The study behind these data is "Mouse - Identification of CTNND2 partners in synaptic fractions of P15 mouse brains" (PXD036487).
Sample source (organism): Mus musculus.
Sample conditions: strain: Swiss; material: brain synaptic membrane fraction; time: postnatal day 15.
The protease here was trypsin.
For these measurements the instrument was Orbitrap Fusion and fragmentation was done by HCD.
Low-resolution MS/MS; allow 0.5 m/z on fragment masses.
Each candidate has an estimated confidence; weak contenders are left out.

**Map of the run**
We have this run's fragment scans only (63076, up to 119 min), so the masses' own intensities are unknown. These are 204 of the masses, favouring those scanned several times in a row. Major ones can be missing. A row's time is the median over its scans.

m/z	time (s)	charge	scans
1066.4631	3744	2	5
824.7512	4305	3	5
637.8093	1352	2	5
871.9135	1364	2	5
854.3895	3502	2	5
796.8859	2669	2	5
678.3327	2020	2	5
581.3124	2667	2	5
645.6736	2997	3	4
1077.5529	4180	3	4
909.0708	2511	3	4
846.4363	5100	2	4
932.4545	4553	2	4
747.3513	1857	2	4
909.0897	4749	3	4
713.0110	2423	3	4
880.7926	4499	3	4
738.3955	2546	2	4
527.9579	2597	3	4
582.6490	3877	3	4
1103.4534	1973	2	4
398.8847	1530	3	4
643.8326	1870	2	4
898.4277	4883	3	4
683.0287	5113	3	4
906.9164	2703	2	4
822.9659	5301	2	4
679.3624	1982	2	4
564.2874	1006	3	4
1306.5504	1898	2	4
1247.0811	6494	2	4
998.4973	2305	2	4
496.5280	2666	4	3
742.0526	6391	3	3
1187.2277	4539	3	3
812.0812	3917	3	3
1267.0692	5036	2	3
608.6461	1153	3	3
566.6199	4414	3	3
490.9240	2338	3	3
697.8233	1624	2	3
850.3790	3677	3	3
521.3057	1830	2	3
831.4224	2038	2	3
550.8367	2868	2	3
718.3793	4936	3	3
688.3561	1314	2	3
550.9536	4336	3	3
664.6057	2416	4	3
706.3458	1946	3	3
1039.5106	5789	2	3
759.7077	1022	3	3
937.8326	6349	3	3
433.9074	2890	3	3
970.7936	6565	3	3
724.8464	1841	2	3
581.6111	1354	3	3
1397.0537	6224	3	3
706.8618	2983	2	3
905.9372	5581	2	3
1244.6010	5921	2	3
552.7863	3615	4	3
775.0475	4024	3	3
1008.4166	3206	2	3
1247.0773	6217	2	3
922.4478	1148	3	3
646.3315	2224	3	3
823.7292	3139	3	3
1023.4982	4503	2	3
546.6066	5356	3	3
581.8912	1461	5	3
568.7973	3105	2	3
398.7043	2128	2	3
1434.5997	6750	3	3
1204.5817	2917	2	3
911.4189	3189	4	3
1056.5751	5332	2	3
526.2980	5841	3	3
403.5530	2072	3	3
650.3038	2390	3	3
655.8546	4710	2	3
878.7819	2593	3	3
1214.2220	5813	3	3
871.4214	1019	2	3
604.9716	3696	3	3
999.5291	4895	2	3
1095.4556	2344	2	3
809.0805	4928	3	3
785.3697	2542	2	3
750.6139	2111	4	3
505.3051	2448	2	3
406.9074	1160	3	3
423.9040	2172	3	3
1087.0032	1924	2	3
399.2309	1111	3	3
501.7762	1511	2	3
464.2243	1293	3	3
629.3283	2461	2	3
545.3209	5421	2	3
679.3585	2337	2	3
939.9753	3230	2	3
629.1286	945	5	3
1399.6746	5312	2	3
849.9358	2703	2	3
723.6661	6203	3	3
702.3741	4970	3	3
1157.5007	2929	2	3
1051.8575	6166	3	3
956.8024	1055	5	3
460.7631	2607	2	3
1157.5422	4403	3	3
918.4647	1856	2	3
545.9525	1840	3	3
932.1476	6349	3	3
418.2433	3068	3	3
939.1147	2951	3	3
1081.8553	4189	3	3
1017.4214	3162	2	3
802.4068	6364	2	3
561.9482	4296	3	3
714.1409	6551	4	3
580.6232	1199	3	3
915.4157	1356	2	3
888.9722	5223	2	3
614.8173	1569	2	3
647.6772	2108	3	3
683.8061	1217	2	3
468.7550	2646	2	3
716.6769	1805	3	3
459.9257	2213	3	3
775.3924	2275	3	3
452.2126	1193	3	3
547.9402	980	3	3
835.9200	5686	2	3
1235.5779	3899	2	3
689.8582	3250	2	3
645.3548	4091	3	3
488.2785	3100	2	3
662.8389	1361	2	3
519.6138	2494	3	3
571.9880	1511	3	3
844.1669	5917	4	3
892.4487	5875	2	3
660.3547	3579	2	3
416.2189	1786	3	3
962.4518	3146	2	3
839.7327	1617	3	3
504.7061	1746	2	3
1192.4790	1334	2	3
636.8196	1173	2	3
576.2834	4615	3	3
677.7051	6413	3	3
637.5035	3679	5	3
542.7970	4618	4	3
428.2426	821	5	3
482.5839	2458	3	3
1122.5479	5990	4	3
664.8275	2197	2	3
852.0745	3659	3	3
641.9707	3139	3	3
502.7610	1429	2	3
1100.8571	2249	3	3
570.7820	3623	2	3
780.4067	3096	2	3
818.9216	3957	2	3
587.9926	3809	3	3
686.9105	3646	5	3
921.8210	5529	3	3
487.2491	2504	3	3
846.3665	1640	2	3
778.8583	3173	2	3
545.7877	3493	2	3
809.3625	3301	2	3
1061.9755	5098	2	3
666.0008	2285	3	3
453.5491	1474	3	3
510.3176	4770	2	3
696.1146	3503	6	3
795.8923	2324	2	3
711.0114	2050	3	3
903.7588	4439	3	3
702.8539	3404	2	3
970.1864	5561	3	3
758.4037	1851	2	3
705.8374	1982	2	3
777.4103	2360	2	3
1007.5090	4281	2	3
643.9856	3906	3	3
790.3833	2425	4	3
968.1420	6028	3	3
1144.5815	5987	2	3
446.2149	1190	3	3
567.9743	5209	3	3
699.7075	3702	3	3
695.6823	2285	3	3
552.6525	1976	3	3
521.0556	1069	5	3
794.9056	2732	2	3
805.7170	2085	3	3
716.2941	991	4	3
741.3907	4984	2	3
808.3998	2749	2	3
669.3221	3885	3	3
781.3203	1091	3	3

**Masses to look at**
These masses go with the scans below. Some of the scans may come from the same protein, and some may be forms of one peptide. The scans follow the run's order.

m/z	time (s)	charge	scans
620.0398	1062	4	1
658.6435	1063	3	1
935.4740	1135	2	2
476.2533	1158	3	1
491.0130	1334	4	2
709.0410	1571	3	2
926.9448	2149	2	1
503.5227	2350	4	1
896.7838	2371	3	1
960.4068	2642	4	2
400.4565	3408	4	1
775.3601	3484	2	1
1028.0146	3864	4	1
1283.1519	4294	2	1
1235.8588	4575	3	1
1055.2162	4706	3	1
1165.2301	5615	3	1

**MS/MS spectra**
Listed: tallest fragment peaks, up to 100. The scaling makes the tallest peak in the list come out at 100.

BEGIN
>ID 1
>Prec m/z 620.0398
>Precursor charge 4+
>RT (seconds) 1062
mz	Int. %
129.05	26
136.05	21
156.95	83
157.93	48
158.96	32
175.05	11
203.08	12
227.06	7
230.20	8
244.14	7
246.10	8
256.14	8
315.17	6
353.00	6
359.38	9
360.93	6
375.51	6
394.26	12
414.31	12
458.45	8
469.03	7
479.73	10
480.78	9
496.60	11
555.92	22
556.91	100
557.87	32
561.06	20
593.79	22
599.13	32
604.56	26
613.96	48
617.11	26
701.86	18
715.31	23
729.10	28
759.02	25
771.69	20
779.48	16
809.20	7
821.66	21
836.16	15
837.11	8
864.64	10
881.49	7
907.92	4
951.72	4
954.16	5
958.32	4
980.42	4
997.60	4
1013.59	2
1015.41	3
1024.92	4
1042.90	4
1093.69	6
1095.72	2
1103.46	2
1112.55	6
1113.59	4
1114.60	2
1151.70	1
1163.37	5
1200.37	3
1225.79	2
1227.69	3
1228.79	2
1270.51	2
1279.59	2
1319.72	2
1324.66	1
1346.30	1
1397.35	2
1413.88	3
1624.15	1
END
Likeliest peptide: DSATKDQASGTTSDPGSKN(+0.98)GEPLGR, probability 0.75
Peaks accounted for: 156.95 is y1-H2O+, 175.05 is y1+ or a2+, 203.08 is b2+, 246.10 is a3+, 256.14 is b3-H2O+, 479.73 is y9++, 556.91 is y11++, 613.96 is y12++, 701.86 is y21+++, 759.02 is y15++, 954.16 is b20++, 958.32 is y9+, 997.60 is y10-H2O+, 1015.41 is y10+, 1093.69 is y22-H2O++, 1112.55 is y11+, 1113.59 is y11+ M+1, 1163.37 is b12+, 1227.69 is y12+, 1228.79 is y12+ M+1

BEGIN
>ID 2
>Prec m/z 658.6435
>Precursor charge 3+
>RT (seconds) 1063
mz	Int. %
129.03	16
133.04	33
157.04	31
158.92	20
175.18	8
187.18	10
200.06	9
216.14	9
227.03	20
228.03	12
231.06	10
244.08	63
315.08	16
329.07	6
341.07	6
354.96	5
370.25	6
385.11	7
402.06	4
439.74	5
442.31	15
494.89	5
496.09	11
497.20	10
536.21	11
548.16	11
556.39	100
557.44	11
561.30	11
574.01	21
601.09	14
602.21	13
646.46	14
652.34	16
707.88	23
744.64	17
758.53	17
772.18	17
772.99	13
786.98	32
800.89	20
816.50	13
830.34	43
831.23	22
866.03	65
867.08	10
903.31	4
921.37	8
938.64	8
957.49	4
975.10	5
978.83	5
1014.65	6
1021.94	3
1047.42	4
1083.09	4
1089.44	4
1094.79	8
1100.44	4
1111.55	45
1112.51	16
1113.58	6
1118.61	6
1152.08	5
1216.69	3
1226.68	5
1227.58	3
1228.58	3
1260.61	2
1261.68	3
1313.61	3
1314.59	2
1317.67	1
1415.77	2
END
Likeliest peptide: DQASGTTSDPGSKNGEPLGR, probability 0.99
Peaks accounted for: 157.04 is y1-H2O+, 175.18 is y1+, 216.14 is a2+, 227.03 is b2-NH3+, 244.08 is b2+, 315.08 is b3+, 385.11 is b4-NH3+, 402.06 is b4+, 442.31 is y4+, 556.39 is y11++, 707.88 is y14++, 758.53 is y15++, 786.98 is y16++, 830.34 is y17++, 866.03 is y18++, 957.49 is y9+, 1014.65 is y10+, 1111.55 is y11+, 1112.51 is y11+ M+1, 1226.68 is y12+, 1227.58 is y12+ M+1, 1313.61 is y13+, 1314.59 is y13+ M+1

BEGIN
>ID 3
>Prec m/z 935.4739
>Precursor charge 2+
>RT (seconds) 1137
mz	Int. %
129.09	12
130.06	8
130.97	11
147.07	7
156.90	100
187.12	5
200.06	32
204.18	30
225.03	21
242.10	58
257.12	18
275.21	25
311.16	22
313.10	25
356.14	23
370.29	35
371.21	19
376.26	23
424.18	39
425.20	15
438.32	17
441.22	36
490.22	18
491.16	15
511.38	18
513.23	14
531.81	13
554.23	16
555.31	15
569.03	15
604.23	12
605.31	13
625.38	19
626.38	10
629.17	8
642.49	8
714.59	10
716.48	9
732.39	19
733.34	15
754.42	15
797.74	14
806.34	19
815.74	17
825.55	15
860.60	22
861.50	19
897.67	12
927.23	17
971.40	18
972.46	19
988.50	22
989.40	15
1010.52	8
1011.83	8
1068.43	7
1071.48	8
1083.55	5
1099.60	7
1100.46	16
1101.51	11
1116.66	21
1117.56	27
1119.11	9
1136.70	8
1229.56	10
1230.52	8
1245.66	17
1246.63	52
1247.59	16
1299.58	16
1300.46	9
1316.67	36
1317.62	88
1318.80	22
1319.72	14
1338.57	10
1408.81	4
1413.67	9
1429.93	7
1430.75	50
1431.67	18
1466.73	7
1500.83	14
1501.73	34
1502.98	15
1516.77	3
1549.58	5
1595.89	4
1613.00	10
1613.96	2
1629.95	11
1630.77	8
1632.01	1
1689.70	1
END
Likeliest peptide: LQQALAEQQQQNNTAGK, probability 0.99
Peaks accounted for: 129.09 is y1-H2O+, 147.07 is y1+, 187.12 is y2-NH3+, 204.18 is y2+, 242.10 is b2+, 257.12 is y3-H2O+, 275.21 is y3+, 370.29 is b3+, 376.26 is y4+, 424.18 is b4-NH3+, 425.20 is b4-NH3+ M+1, 441.22 is b4+, 490.22 is y5+, 554.23 is b5+, 604.23 is y6+, 625.38 is b6+, 626.38 is b6+ M+1, 732.39 is y7+, 754.42 is b7+, 860.60 is y8+, 988.50 is y9+, 989.40 is y9+ M+1, 1010.52 is b9+, 1099.60 is y10-NH3+, 1116.66 is y10+, 1245.66 is y11+, 1316.67 is y12+, 1429.93 is y13+, 1466.73 is a13+, 1500.83 is y14+, 1595.89 is b14+

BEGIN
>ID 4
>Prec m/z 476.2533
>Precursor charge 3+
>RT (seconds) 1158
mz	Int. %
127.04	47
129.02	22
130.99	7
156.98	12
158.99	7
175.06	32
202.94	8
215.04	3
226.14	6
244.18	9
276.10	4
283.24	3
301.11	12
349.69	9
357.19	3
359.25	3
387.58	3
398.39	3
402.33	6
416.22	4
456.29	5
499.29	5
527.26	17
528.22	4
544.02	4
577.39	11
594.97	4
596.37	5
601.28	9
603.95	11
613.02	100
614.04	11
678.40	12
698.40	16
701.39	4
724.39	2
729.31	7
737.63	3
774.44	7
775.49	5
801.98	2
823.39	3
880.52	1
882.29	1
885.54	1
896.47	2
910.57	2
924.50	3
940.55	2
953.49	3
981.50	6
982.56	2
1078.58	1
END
Likeliest peptide: AMAGRLEPGAATGPK, probability 0.99
Peaks accounted for: 129.02 is y1-H2O+, 175.06 is a2+, 202.94 is b2+, 226.14 is y2-H2O+, 244.18 is y2+, 301.11 is y3+ or y7++, 349.69 is y8++, 402.33 is y4+, 456.29 is y5-NH3+, 527.26 is y6-NH3+, 528.22 is y6-NH3+ M+1, 577.39 is y12++, 601.28 is y7+, 603.95 is y13-H2O++, 613.02 is y13++, 678.40 is y14++, 698.40 is y8+, 729.31 is b7+, 940.55 is y10+

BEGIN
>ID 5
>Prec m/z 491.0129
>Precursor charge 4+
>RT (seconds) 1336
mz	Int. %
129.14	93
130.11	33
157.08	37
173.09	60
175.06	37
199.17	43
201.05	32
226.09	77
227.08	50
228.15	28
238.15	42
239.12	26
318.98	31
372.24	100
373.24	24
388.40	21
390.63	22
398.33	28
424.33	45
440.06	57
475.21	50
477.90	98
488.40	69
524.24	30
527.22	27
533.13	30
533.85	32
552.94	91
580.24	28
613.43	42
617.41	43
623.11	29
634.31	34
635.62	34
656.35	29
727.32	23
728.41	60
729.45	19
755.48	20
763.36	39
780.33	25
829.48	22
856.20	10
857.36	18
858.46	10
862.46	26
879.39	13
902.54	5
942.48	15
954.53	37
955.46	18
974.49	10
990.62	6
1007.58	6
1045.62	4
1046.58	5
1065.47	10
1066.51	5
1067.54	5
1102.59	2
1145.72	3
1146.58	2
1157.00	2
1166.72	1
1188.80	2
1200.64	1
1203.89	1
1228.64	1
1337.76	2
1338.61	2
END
Likeliest peptide: QKPPEAEVQPEDGALPKK, probability 0.99
Peaks accounted for: 129.14 is y1-H2O+ or b2++, 226.09 is b4++, 318.98 is y9+++, 372.24 is y3+, 373.24 is y3+ M+1, 390.63 is b7++, 477.90 is y9++, 552.94 is b10++, 580.24 is b5+, 613.43 is y6+, 617.41 is b11++, 656.35 is y12++, 728.41 is y7+, 729.45 is y7+ M+1, 780.33 is b7+, 857.36 is y8+, 858.46 is y8+ M+1, 862.46 is b8-NH3+, 879.39 is b8+, 954.53 is y9+, 955.46 is y9+ M+1, 990.62 is b9-NH3+, 1007.58 is b9+, 1065.47 is y10-NH3+, 1066.51 is y10-NH3+ M+1

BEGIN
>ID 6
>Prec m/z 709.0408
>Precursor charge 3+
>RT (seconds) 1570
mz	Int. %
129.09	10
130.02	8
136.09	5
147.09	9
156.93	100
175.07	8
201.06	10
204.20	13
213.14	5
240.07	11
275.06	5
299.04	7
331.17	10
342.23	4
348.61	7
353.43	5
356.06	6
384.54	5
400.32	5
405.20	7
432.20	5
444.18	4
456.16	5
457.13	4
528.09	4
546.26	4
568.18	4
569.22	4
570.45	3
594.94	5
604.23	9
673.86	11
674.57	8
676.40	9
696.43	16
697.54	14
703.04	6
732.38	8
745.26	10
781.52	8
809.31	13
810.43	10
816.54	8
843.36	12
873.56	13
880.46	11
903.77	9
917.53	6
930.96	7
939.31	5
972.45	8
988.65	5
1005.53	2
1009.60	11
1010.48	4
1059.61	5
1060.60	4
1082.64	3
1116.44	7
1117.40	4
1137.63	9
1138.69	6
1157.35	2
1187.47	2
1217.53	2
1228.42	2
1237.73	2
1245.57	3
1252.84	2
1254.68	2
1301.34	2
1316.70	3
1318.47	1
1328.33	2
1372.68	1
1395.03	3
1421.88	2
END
Compared with scan 3, the neutral mass is about 255.17 Da heavier. The peaks in common include scan 3's y1+, y2+, y3+, y6+, y7+, y10+, y11+ and y12+. Moved by the same mass: that scan's b4+ to 696.43 (b6+ here), b6+ to 880.46 (b8+ here), b7+ to 1009.60 (b9+ here).
Likeliest peptide: VRLQQALAEQQQQNNTAGK, probability 0.99
Peaks accounted for: 147.09 is y1+, 204.20 is y2+, 275.06 is y3+, 405.20 is b7++, 569.22 is b10++, 604.23 is y6+, 676.40 is y18+++, 696.43 is b6+, 732.38 is y7+, 781.52 is a7+, 809.31 is b14-H2O++ or b7+, 843.36 is y8-NH3+, 880.46 is b8+, 1009.60 is b9+, 1010.48 is b9+ M+1, 1116.44 is y10+, 1117.40 is y10+ M+1, 1137.63 is b10+, 1138.69 is b10+ M+1, 1245.57 is y11+, 1316.70 is y12+

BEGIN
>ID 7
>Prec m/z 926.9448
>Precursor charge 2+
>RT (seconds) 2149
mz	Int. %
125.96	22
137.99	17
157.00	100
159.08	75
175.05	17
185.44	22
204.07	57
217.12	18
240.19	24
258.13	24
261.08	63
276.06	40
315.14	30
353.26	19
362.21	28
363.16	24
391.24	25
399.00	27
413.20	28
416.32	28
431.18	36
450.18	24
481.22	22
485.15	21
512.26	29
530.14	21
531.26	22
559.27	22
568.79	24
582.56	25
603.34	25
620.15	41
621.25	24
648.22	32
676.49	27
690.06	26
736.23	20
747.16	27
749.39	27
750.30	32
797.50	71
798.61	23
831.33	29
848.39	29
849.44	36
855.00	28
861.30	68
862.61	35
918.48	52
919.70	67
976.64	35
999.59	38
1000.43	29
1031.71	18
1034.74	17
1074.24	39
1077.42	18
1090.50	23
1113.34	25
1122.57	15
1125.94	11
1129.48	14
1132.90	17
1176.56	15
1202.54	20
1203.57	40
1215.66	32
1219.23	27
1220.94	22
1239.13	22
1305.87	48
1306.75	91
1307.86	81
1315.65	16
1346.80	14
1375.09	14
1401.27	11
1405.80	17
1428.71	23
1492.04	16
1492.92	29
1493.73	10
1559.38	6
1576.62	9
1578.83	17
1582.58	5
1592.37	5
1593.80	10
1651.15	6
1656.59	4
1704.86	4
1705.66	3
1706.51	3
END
Likeliest peptide: METSVSEIQVETKDEK, probability 0.99
Peaks accounted for: 258.13 is y2-H2O+, 261.08 is b2+, 276.06 is y2+, 362.21 is b3+, 391.24 is y3+, 431.18 is b4-H2O+, 530.14 is b5-H2O+, 603.34 is y5-NH3+, 620.15 is y5+, 736.23 is a7+, 749.39 is y6+, 831.33 is y7-NH3+, 848.39 is y7+, 861.30 is y15++, 976.64 is y8+, 1305.87 is y11+, 1704.86 is y15-NH3+

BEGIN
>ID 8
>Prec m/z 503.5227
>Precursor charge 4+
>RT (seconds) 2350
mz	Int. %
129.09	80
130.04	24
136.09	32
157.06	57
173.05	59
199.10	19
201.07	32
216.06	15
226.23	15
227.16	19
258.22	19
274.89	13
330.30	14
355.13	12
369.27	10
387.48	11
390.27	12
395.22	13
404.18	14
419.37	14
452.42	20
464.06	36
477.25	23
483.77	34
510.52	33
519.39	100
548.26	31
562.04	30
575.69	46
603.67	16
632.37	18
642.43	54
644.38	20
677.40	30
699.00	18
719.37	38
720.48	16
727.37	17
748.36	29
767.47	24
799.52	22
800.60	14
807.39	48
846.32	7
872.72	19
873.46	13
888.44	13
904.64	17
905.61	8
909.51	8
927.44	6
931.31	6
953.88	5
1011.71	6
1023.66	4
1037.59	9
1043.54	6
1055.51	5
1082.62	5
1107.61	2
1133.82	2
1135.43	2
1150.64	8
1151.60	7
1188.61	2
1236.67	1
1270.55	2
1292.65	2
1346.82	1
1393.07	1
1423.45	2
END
Likeliest peptide: KELEVHTEALIAEASKDK, probability 0.99
Peaks accounted for: 129.09 is y1-H2O+, 258.22 is b2+, 274.89 is y5++, 390.27 is y3+, 419.37 is b7++, 477.25 is y4+, 483.77 is b8++, 510.52 is b9-H2O++, 519.39 is b9++, 548.26 is y5+, 575.69 is b10++, 632.37 is b11++, 677.40 is y6+, 719.37 is b6-NH3+, 720.48 is b6-NH3+ M+1, 748.36 is y7+, 1037.59 is b9+, 1150.64 is b10+, 1151.60 is b10+ M+1

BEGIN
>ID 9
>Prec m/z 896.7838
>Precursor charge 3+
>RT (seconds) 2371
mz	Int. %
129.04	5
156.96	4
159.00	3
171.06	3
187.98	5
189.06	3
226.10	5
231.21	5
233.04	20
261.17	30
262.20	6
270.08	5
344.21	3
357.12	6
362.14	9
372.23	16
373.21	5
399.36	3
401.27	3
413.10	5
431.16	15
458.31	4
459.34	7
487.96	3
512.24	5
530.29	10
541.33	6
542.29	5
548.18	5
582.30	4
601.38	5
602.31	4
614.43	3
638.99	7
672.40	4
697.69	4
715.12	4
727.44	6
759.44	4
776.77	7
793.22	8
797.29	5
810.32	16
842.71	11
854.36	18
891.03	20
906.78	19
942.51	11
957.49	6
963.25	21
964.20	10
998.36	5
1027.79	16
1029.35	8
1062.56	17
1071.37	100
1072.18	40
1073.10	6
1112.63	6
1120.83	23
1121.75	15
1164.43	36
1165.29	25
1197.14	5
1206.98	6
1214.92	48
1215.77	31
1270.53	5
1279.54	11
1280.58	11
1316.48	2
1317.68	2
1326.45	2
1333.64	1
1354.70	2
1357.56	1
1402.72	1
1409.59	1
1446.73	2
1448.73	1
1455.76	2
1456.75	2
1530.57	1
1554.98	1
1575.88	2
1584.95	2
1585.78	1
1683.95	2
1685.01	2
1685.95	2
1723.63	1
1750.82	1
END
Compared with scan 7, the neutral mass is about 835.45 Da heavier. Shared peaks include that scan's b2+ and b3+. Shifted by that mass: scan 7's y5+ to 1455.76 (y14+ here), y6+ to 1584.95 (y15+ here), y7+ to 1683.95 (y16+ here).
Likeliest peptide: METSVSEIQVETKDEKGPVAASPQK, probability 0.99
Peaks accounted for: 233.04 is a2+, 261.17 is b2+, 344.21 is b3-H2O+, 362.14 is b3+, 372.23 is y3+, 373.21 is y3+ M+1, 399.36 is y8++, 431.16 is b4-H2O+, 459.34 is y4+, 512.24 is y5-H2O+, 530.29 is y5+, 548.18 is b5+, 601.38 is y6+, 793.22 is y15++, 797.29 is y8+, 810.32 is y23+++, 842.71 is y16++, 854.36 is y9+ or b15++, 891.03 is p-H2O+++, 906.78 is y17++, 963.25 is y18++, 1027.79 is y19++, 1071.37 is y20++, 1120.83 is y21++, 1164.43 is y22++, 1214.92 is y23++, 1279.54 is y24++, 1317.68 is b12-NH3+, 1354.70 is y13+, 1455.76 is y14+, 1456.75 is y14+ M+1, 1584.95 is y15+, 1585.78 is y15+ M+1, 1683.95 is y16+, 1685.01 is y16+ M+1

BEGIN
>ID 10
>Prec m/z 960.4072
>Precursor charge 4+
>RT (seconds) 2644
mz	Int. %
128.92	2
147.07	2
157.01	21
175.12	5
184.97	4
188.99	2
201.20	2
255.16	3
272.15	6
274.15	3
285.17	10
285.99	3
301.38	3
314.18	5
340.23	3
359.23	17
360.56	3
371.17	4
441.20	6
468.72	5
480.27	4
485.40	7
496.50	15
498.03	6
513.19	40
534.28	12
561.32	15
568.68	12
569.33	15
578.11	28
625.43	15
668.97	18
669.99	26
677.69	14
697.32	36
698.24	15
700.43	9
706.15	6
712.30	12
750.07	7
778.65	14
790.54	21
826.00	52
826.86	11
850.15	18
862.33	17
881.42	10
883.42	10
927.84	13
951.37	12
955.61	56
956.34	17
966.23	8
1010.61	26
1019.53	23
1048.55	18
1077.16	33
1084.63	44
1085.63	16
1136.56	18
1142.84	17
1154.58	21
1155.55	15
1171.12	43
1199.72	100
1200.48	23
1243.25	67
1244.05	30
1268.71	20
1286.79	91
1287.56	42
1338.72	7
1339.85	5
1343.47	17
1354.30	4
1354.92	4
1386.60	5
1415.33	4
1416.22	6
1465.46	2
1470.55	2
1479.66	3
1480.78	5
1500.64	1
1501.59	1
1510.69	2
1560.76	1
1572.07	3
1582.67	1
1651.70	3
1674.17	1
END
Likeliest peptide: RQPMPSPSEGSLSSGGMDQGSDAPARDYDGEDSDSPR, probability 0.99
Peaks accounted for: 157.01 is y1-H2O+, 175.12 is y1+, 255.16 is y2-NH3+, 272.15 is y2+, 285.17 is b2+, 359.23 is y3+, 441.20 is b8++, 513.19 is b4+, 534.28 is b10++, 561.32 is y5+, 578.11 is b11++, 677.69 is b13++, 697.32 is b6+, 698.24 is b6+ M+1, 750.07 is b15++, 778.65 is b16++, 790.54 is y14++, 826.00 is y15++, 862.33 is y8+, 881.42 is b8+, 883.42 is y16++, 955.61 is y18++, 1010.61 is b9+ or y19-H2O++, 1019.53 is y19++, 1048.55 is y31+++, 1077.16 is y20++, 1136.56 is b11-H2O+, 1142.84 is y21++, 1154.58 is b11+, 1155.55 is b11+ M+1, 1171.12 is y22++, 1199.72 is y23++, 1243.25 is y24++, 1286.79 is y25++, 1343.47 is y26++, 1386.60 is y27++, 1415.33 is y28++, 1479.66 is y29++

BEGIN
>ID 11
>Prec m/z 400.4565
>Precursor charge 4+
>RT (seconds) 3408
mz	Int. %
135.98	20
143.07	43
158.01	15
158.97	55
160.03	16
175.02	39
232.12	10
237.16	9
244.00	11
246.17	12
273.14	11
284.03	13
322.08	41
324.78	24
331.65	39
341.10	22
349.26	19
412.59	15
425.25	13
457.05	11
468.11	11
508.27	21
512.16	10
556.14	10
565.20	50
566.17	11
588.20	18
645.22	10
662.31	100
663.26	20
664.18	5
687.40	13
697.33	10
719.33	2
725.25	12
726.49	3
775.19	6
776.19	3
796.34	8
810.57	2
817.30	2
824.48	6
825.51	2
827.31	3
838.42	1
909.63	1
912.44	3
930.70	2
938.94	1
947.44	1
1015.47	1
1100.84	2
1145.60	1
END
Likeliest peptide: VYHVGMHIPGWFR, probability 0.99
Peaks accounted for: 135.98 is Y immonium, 158.01 is y1-NH3+, 158.97 is W immonium, 175.02 is y1+, 322.08 is y2+, 331.65 is y5++, 412.59 is b7++, 457.05 is y7++, 508.27 is y3+, 556.14 is b5+, 565.20 is y4+, 566.17 is y4+ M+1, 645.22 is y5-NH3+, 662.31 is y5+, 663.26 is y5+ M+1, 687.40 is b6+, 775.19 is y6+, 776.19 is y6+ M+1, 824.48 is b7+, 825.51 is b7+ M+1, 912.44 is y7+

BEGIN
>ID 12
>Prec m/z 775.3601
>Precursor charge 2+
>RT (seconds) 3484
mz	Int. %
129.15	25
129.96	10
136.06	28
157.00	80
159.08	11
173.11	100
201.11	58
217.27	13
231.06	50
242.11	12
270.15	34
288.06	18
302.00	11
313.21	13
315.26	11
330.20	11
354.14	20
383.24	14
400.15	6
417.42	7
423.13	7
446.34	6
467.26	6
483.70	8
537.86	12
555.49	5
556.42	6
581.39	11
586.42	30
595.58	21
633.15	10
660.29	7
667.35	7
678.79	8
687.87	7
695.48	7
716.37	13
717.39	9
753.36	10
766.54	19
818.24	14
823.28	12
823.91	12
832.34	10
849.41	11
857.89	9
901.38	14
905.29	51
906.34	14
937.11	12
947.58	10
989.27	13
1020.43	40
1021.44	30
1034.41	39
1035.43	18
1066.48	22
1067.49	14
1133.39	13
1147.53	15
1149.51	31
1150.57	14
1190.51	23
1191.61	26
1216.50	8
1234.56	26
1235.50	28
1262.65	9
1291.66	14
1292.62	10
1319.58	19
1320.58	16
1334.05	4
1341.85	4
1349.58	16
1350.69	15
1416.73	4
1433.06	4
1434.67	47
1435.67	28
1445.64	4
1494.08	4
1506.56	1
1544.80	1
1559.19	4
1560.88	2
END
Likeliest peptide: SLSLESTDRGSWDP, probability 0.99
Peaks accounted for: 159.08 is W immonium, 173.11 is a2+, 201.11 is b2+, 231.06 is y2+, 270.15 is b3-H2O+, 288.06 is b3+, 383.24 is b4-H2O+, 400.15 is y3-NH3+, 467.26 is y8++, 660.29 is b12++, 766.54 is p-H2O++, 832.34 is y7+, 1020.43 is y9+, 1021.44 is y9+ M+1, 1133.39 is b11+, 1149.51 is y10+, 1150.57 is y10+ M+1, 1262.65 is y11+, 1291.66 is a12+, 1319.58 is b12+, 1320.58 is b12+ M+1, 1349.58 is y12+, 1350.69 is y12+ M+1, 1416.73 is b13-H2O+, 1434.67 is b13+, 1435.67 is b13+ M+1, 1445.64 is y13-NH3+

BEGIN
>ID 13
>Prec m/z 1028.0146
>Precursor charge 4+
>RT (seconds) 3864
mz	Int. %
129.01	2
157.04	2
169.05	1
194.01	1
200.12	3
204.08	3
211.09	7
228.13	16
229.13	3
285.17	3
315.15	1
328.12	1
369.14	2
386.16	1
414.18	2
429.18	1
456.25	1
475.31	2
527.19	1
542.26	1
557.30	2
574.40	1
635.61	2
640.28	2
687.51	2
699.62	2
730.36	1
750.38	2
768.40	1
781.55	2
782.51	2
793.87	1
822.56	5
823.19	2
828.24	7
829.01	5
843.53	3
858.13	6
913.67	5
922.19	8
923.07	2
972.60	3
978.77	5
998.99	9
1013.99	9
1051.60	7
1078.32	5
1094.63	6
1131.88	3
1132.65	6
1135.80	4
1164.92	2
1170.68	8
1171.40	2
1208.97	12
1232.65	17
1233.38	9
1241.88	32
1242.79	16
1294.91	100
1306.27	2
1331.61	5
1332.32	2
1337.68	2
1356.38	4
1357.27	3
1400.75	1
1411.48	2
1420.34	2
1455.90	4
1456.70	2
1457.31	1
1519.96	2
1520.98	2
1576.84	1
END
Likeliest peptide: VQGEADDLEIKAQTQPDDQAIQAGSTQGLQEGVLVRDGK picked at isotope +1, probability 0.75
Peaks accounted for: 200.12 is a2+, 204.08 is y2+, 211.09 is b2-NH3+, 228.13 is b2+, 285.17 is b3+, 414.18 is b4+, 843.53 is y8+, 858.13 is y17++, 922.19 is y18++, 972.60 is y9+, 978.77 is y19++, 1013.99 is y20++, 1078.32 is y21++, 1135.80 is y22++, 1170.68 is a11+ or y33+++, 1208.97 is y34+++, 1232.65 is y35+++ or y24-H2O++, 1233.38 is b23++, 1241.88 is y24++, 1356.38 is y26++, 1455.90 is y28++, 1519.96 is y29++

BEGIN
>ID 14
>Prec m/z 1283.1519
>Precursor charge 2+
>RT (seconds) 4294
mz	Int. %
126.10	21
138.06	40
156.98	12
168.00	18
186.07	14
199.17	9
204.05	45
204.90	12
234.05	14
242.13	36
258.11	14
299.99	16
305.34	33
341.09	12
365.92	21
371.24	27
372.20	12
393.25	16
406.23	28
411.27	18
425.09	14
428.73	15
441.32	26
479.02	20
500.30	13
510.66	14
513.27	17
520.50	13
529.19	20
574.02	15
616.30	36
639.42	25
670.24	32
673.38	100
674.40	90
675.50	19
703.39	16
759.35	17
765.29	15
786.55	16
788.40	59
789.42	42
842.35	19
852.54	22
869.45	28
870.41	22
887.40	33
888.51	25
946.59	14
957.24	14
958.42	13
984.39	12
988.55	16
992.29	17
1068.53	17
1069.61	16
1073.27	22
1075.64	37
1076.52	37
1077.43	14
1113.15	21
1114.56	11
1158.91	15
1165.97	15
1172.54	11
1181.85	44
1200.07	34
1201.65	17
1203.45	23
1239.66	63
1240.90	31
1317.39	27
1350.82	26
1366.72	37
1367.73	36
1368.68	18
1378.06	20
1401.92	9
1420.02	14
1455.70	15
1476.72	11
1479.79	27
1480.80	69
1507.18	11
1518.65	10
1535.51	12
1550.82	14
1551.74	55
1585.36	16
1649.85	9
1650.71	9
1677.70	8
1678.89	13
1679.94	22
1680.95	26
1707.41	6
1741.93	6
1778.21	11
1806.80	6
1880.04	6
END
Likeliest peptide: LQESTQTVQALQYSTVDGPLTASK, probability 0.99
Peaks accounted for: 234.05 is y2+, 242.13 is b2+, 305.34 is y3+, 371.24 is b3+, 406.23 is y4+, 616.30 is y6+, 670.24 is b6-NH3+, 673.38 is y7+, 788.40 is y8+ or b7+, 869.45 is b8-H2O+ or y9-H2O+, 887.40 is b8+ or y9+, 988.55 is y10+, 1068.53 is b10-H2O+, 1075.64 is y11+, 1366.72 is y13+, 1367.73 is y13+ M+1, 1479.79 is y14+, 1550.82 is y15+, 1678.89 is y16+

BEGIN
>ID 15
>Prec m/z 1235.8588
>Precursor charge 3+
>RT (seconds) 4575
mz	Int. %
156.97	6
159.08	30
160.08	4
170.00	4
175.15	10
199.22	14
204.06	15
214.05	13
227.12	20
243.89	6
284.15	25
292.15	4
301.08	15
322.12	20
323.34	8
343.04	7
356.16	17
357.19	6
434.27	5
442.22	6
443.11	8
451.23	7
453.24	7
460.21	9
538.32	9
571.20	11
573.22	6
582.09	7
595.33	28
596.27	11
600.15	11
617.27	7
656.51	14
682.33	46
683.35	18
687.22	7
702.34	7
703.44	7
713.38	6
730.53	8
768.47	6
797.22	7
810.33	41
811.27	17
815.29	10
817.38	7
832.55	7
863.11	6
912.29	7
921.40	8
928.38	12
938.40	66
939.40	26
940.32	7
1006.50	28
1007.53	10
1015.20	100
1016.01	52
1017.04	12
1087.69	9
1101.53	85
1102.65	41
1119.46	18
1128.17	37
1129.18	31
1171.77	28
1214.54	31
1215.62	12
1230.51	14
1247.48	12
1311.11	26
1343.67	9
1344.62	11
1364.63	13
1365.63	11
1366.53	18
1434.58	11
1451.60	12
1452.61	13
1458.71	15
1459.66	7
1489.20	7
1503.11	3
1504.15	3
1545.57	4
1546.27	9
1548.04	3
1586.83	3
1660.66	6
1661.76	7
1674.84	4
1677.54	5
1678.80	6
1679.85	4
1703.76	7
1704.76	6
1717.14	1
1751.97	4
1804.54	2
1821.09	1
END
Likeliest peptide: WNSNDLMDKMESPEPEESQDEIYQQSGSEFR, probability 0.99
Peaks accounted for: 159.08 is W immonium, 175.15 is y1+, 284.15 is b2-NH3+, 301.08 is b2+, 322.12 is y2+, 434.27 is y3-NH3+, 451.23 is y3+, 538.32 is y4+, 595.33 is y5+, 596.27 is y5+ M+1, 600.15 is b5-NH3+, 617.27 is b5+, 682.33 is y6+, 683.35 is y6+ M+1, 702.34 is a6+, 713.38 is b6-NH3+, 810.33 is y7+, 811.27 is y7+ M+1, 921.40 is y8-NH3+, 938.40 is y8+, 939.40 is y8+ M+1, 1015.20 is y17++, 1101.53 is y9+, 1102.65 is y9+ M+1, 1119.46 is y19-NH3++ or y19-H2O++, 1128.17 is y19++, 1171.77 is y20++, 1214.54 is y10+, 1215.62 is y10+ M+1, 1343.67 is y11+, 1364.63 is b11+, 1434.58 is b12-NH3+, 1451.60 is b12+, 1452.61 is b12+ M+1, 1458.71 is y12+, 1459.66 is y12+ M+1, 1586.83 is y13+, 1660.66 is b14-NH3+, 1661.76 is b14-NH3+ M+1, 1677.54 is b14+

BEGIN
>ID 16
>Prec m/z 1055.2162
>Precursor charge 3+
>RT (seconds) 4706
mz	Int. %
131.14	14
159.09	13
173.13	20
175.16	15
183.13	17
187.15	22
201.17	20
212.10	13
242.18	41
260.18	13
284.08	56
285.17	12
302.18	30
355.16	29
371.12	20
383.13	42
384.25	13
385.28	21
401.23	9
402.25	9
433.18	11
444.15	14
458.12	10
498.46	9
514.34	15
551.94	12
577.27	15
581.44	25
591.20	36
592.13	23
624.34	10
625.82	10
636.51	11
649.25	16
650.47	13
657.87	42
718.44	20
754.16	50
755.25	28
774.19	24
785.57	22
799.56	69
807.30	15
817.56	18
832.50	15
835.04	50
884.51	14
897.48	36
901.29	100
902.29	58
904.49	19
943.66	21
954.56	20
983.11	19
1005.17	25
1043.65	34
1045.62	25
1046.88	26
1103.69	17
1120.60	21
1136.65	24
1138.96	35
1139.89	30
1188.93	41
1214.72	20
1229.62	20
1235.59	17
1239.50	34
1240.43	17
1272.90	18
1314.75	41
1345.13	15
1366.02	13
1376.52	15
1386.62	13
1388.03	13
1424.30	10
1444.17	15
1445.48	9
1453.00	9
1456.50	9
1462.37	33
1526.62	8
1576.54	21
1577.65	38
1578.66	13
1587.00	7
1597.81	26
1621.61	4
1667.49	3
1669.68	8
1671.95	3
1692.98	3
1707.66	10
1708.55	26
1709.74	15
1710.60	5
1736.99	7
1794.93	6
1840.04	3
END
Relative to scan 14, the neutral mass is about 598.34 Da heavier. Recurring here: scan 14's b2+ and b3+. Shifted by that mass: that scan's y2+ to 832.50 (y7+ here), y6+ to 1214.72 (y11+ here), y10+ to 1587.00 (y15+ here).
Likeliest peptide: LQESTQTVQALQYSTVDGPLTASKDLEIK, probability 0.90
Peaks accounted for: 242.18 is b2+, 260.18 is y2+, 371.12 is b3+, 458.12 is b4+, 636.51 is y12++, 832.50 is y7+, 983.11 is y18++, 1138.96 is y21++, 1188.93 is y22++, 1214.72 is y11+, 1239.50 is y23++, 1386.62 is y13+, 1453.00 is b27++ or y27-H2O++, 1577.65 is b14+, 1578.66 is b14+ M+1, 1587.00 is y15+

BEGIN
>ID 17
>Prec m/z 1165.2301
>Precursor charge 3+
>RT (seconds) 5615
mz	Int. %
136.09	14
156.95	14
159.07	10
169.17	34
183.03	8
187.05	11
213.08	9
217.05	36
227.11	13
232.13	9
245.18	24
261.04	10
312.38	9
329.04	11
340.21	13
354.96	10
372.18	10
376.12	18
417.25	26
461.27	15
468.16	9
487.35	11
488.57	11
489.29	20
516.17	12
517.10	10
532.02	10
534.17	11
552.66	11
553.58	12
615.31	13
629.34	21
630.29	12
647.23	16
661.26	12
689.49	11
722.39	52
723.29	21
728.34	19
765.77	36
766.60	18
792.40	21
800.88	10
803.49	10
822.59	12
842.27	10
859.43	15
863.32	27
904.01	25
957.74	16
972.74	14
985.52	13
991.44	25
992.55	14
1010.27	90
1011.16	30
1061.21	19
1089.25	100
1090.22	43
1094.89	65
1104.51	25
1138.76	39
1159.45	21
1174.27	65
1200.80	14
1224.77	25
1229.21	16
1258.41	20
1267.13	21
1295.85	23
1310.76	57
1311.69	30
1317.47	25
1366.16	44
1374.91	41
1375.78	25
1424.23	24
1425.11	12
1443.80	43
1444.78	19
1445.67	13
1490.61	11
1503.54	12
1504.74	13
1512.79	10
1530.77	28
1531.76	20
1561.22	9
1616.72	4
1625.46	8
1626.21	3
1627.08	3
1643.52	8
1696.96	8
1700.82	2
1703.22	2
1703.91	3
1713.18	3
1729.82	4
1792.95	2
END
Likeliest peptide: LMEDGTVQSSVAVGTPDYISPEILQAMEDGKGR, probability 0.99
Peaks accounted for: 136.09 is Y immonium, 217.05 is a2+, 227.11 is b2-H2O+, 232.13 is y2+, 245.18 is b2+, 417.25 is y4+, 489.29 is b4+, 629.34 is b6-H2O+, 647.23 is b6+, 661.26 is y6+, 722.39 is y13++, 728.34 is b7-H2O+, 765.77 is y14++, 792.40 is y7+, 822.59 is y15++, 863.32 is y8+, 904.01 is y16++, 991.44 is y9+, 992.55 is y9+ M+1, 1010.27 is y18++, 1089.25 is y20++, 1104.51 is y10+, 1138.76 is y21++, 1159.45 is p-H2O+++, 1174.27 is y22++, 1267.13 is y24++, 1310.76 is y25++, 1374.91 is y26++, 1424.23 is y27++, 1443.80 is y13+, 1444.78 is y13+ M+1, 1503.54 is y29++, 1512.79 is y14-H2O+, 1530.77 is y14+, 1531.76 is y14+ M+1, 1561.22 is y30++, 1625.46 is y31++

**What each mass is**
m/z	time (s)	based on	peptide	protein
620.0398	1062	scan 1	DSATKDQASGTTSDPGSKN(+0.98)GEPLGR (uncertain)	Pitpnm2, if the peptide is right
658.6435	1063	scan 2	DQASGTTSDPGSKNGEPLGR	Pitpnm2
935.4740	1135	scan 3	LQQALAEQQQQNNTAGK	Med31
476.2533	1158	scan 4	AMAGRLEPGAATGPK	Pitpnm2
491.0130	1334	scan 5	QKPPEAEVQPEDGALPKK	Akap5
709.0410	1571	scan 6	VRLQQALAEQQQQNNTAGK	Med31
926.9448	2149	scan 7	METSVSEIQVETKDEK	Akap5
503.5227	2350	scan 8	KELEVHTEALIAEASKDK	Cdc42bpa
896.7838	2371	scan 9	METSVSEIQVETKDEKGPVAASPQK	Akap5
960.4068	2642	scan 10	RQPMPSPSEGSLSSGGMDQGSDAPARDYDGEDSDSPR	Cdc42bpa
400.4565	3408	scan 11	VYHVGMHIPGWFR	Pitpnm2
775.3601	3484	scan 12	SLSLESTDRGSWDP	Cdc42bpa
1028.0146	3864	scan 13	VQGEADDLEIKAQTQPDDQAIQAGSTQGLQEGVLVRDGK picked at isotope +1 (uncertain)	Akap5, if the peptide is right
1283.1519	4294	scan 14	LQESTQTVQALQYSTVDGPLTASK	Cdc42bpa
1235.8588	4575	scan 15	WNSNDLMDKMESPEPEESQDEIYQQSGSEFR	Pitpnm2
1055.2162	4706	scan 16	LQESTQTVQALQYSTVDGPLTASKDLEIK	Cdc42bpa
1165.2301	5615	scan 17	LMEDGTVQSSVAVGTPDYISPEILQAMEDGKGR	Cdc42bpa

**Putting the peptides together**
- Scans 2, 4, 11 and 15: 4 peptides of Membrane-associated phosphatidylinositol transfer protein 2 (Pitpnm2, Q6ZPQ6). These scans cover residues 62-74, 276-295, 363-393 and 1321-1335 of its 1335 residues. Scan 1 may belong here too.
- Scans 3 and 6: 2 peptides of Mediator of RNA polymerase II transcription subunit 31 (Med31, Q9CXU1). These scans cover residues 113-131 of its 131 residues.
- Scans 5, 7 and 9: 3 peptides of A-kinase anchor protein 5 (Akap5, D3YVF0). These scans cover residues 1-25 and 96-113 of its 745 residues. Scan 13 may belong here too.
- Scans 8, 10, 12, 14, 16 and 17: 6 peptides of Serine/threonine-protein kinase MRCK alpha (Cdc42bpa, Q3UU96). These scans cover residues 226-258, 462-490, 629-646, 1646-1682 and 1706-1719 of its 1719 residues.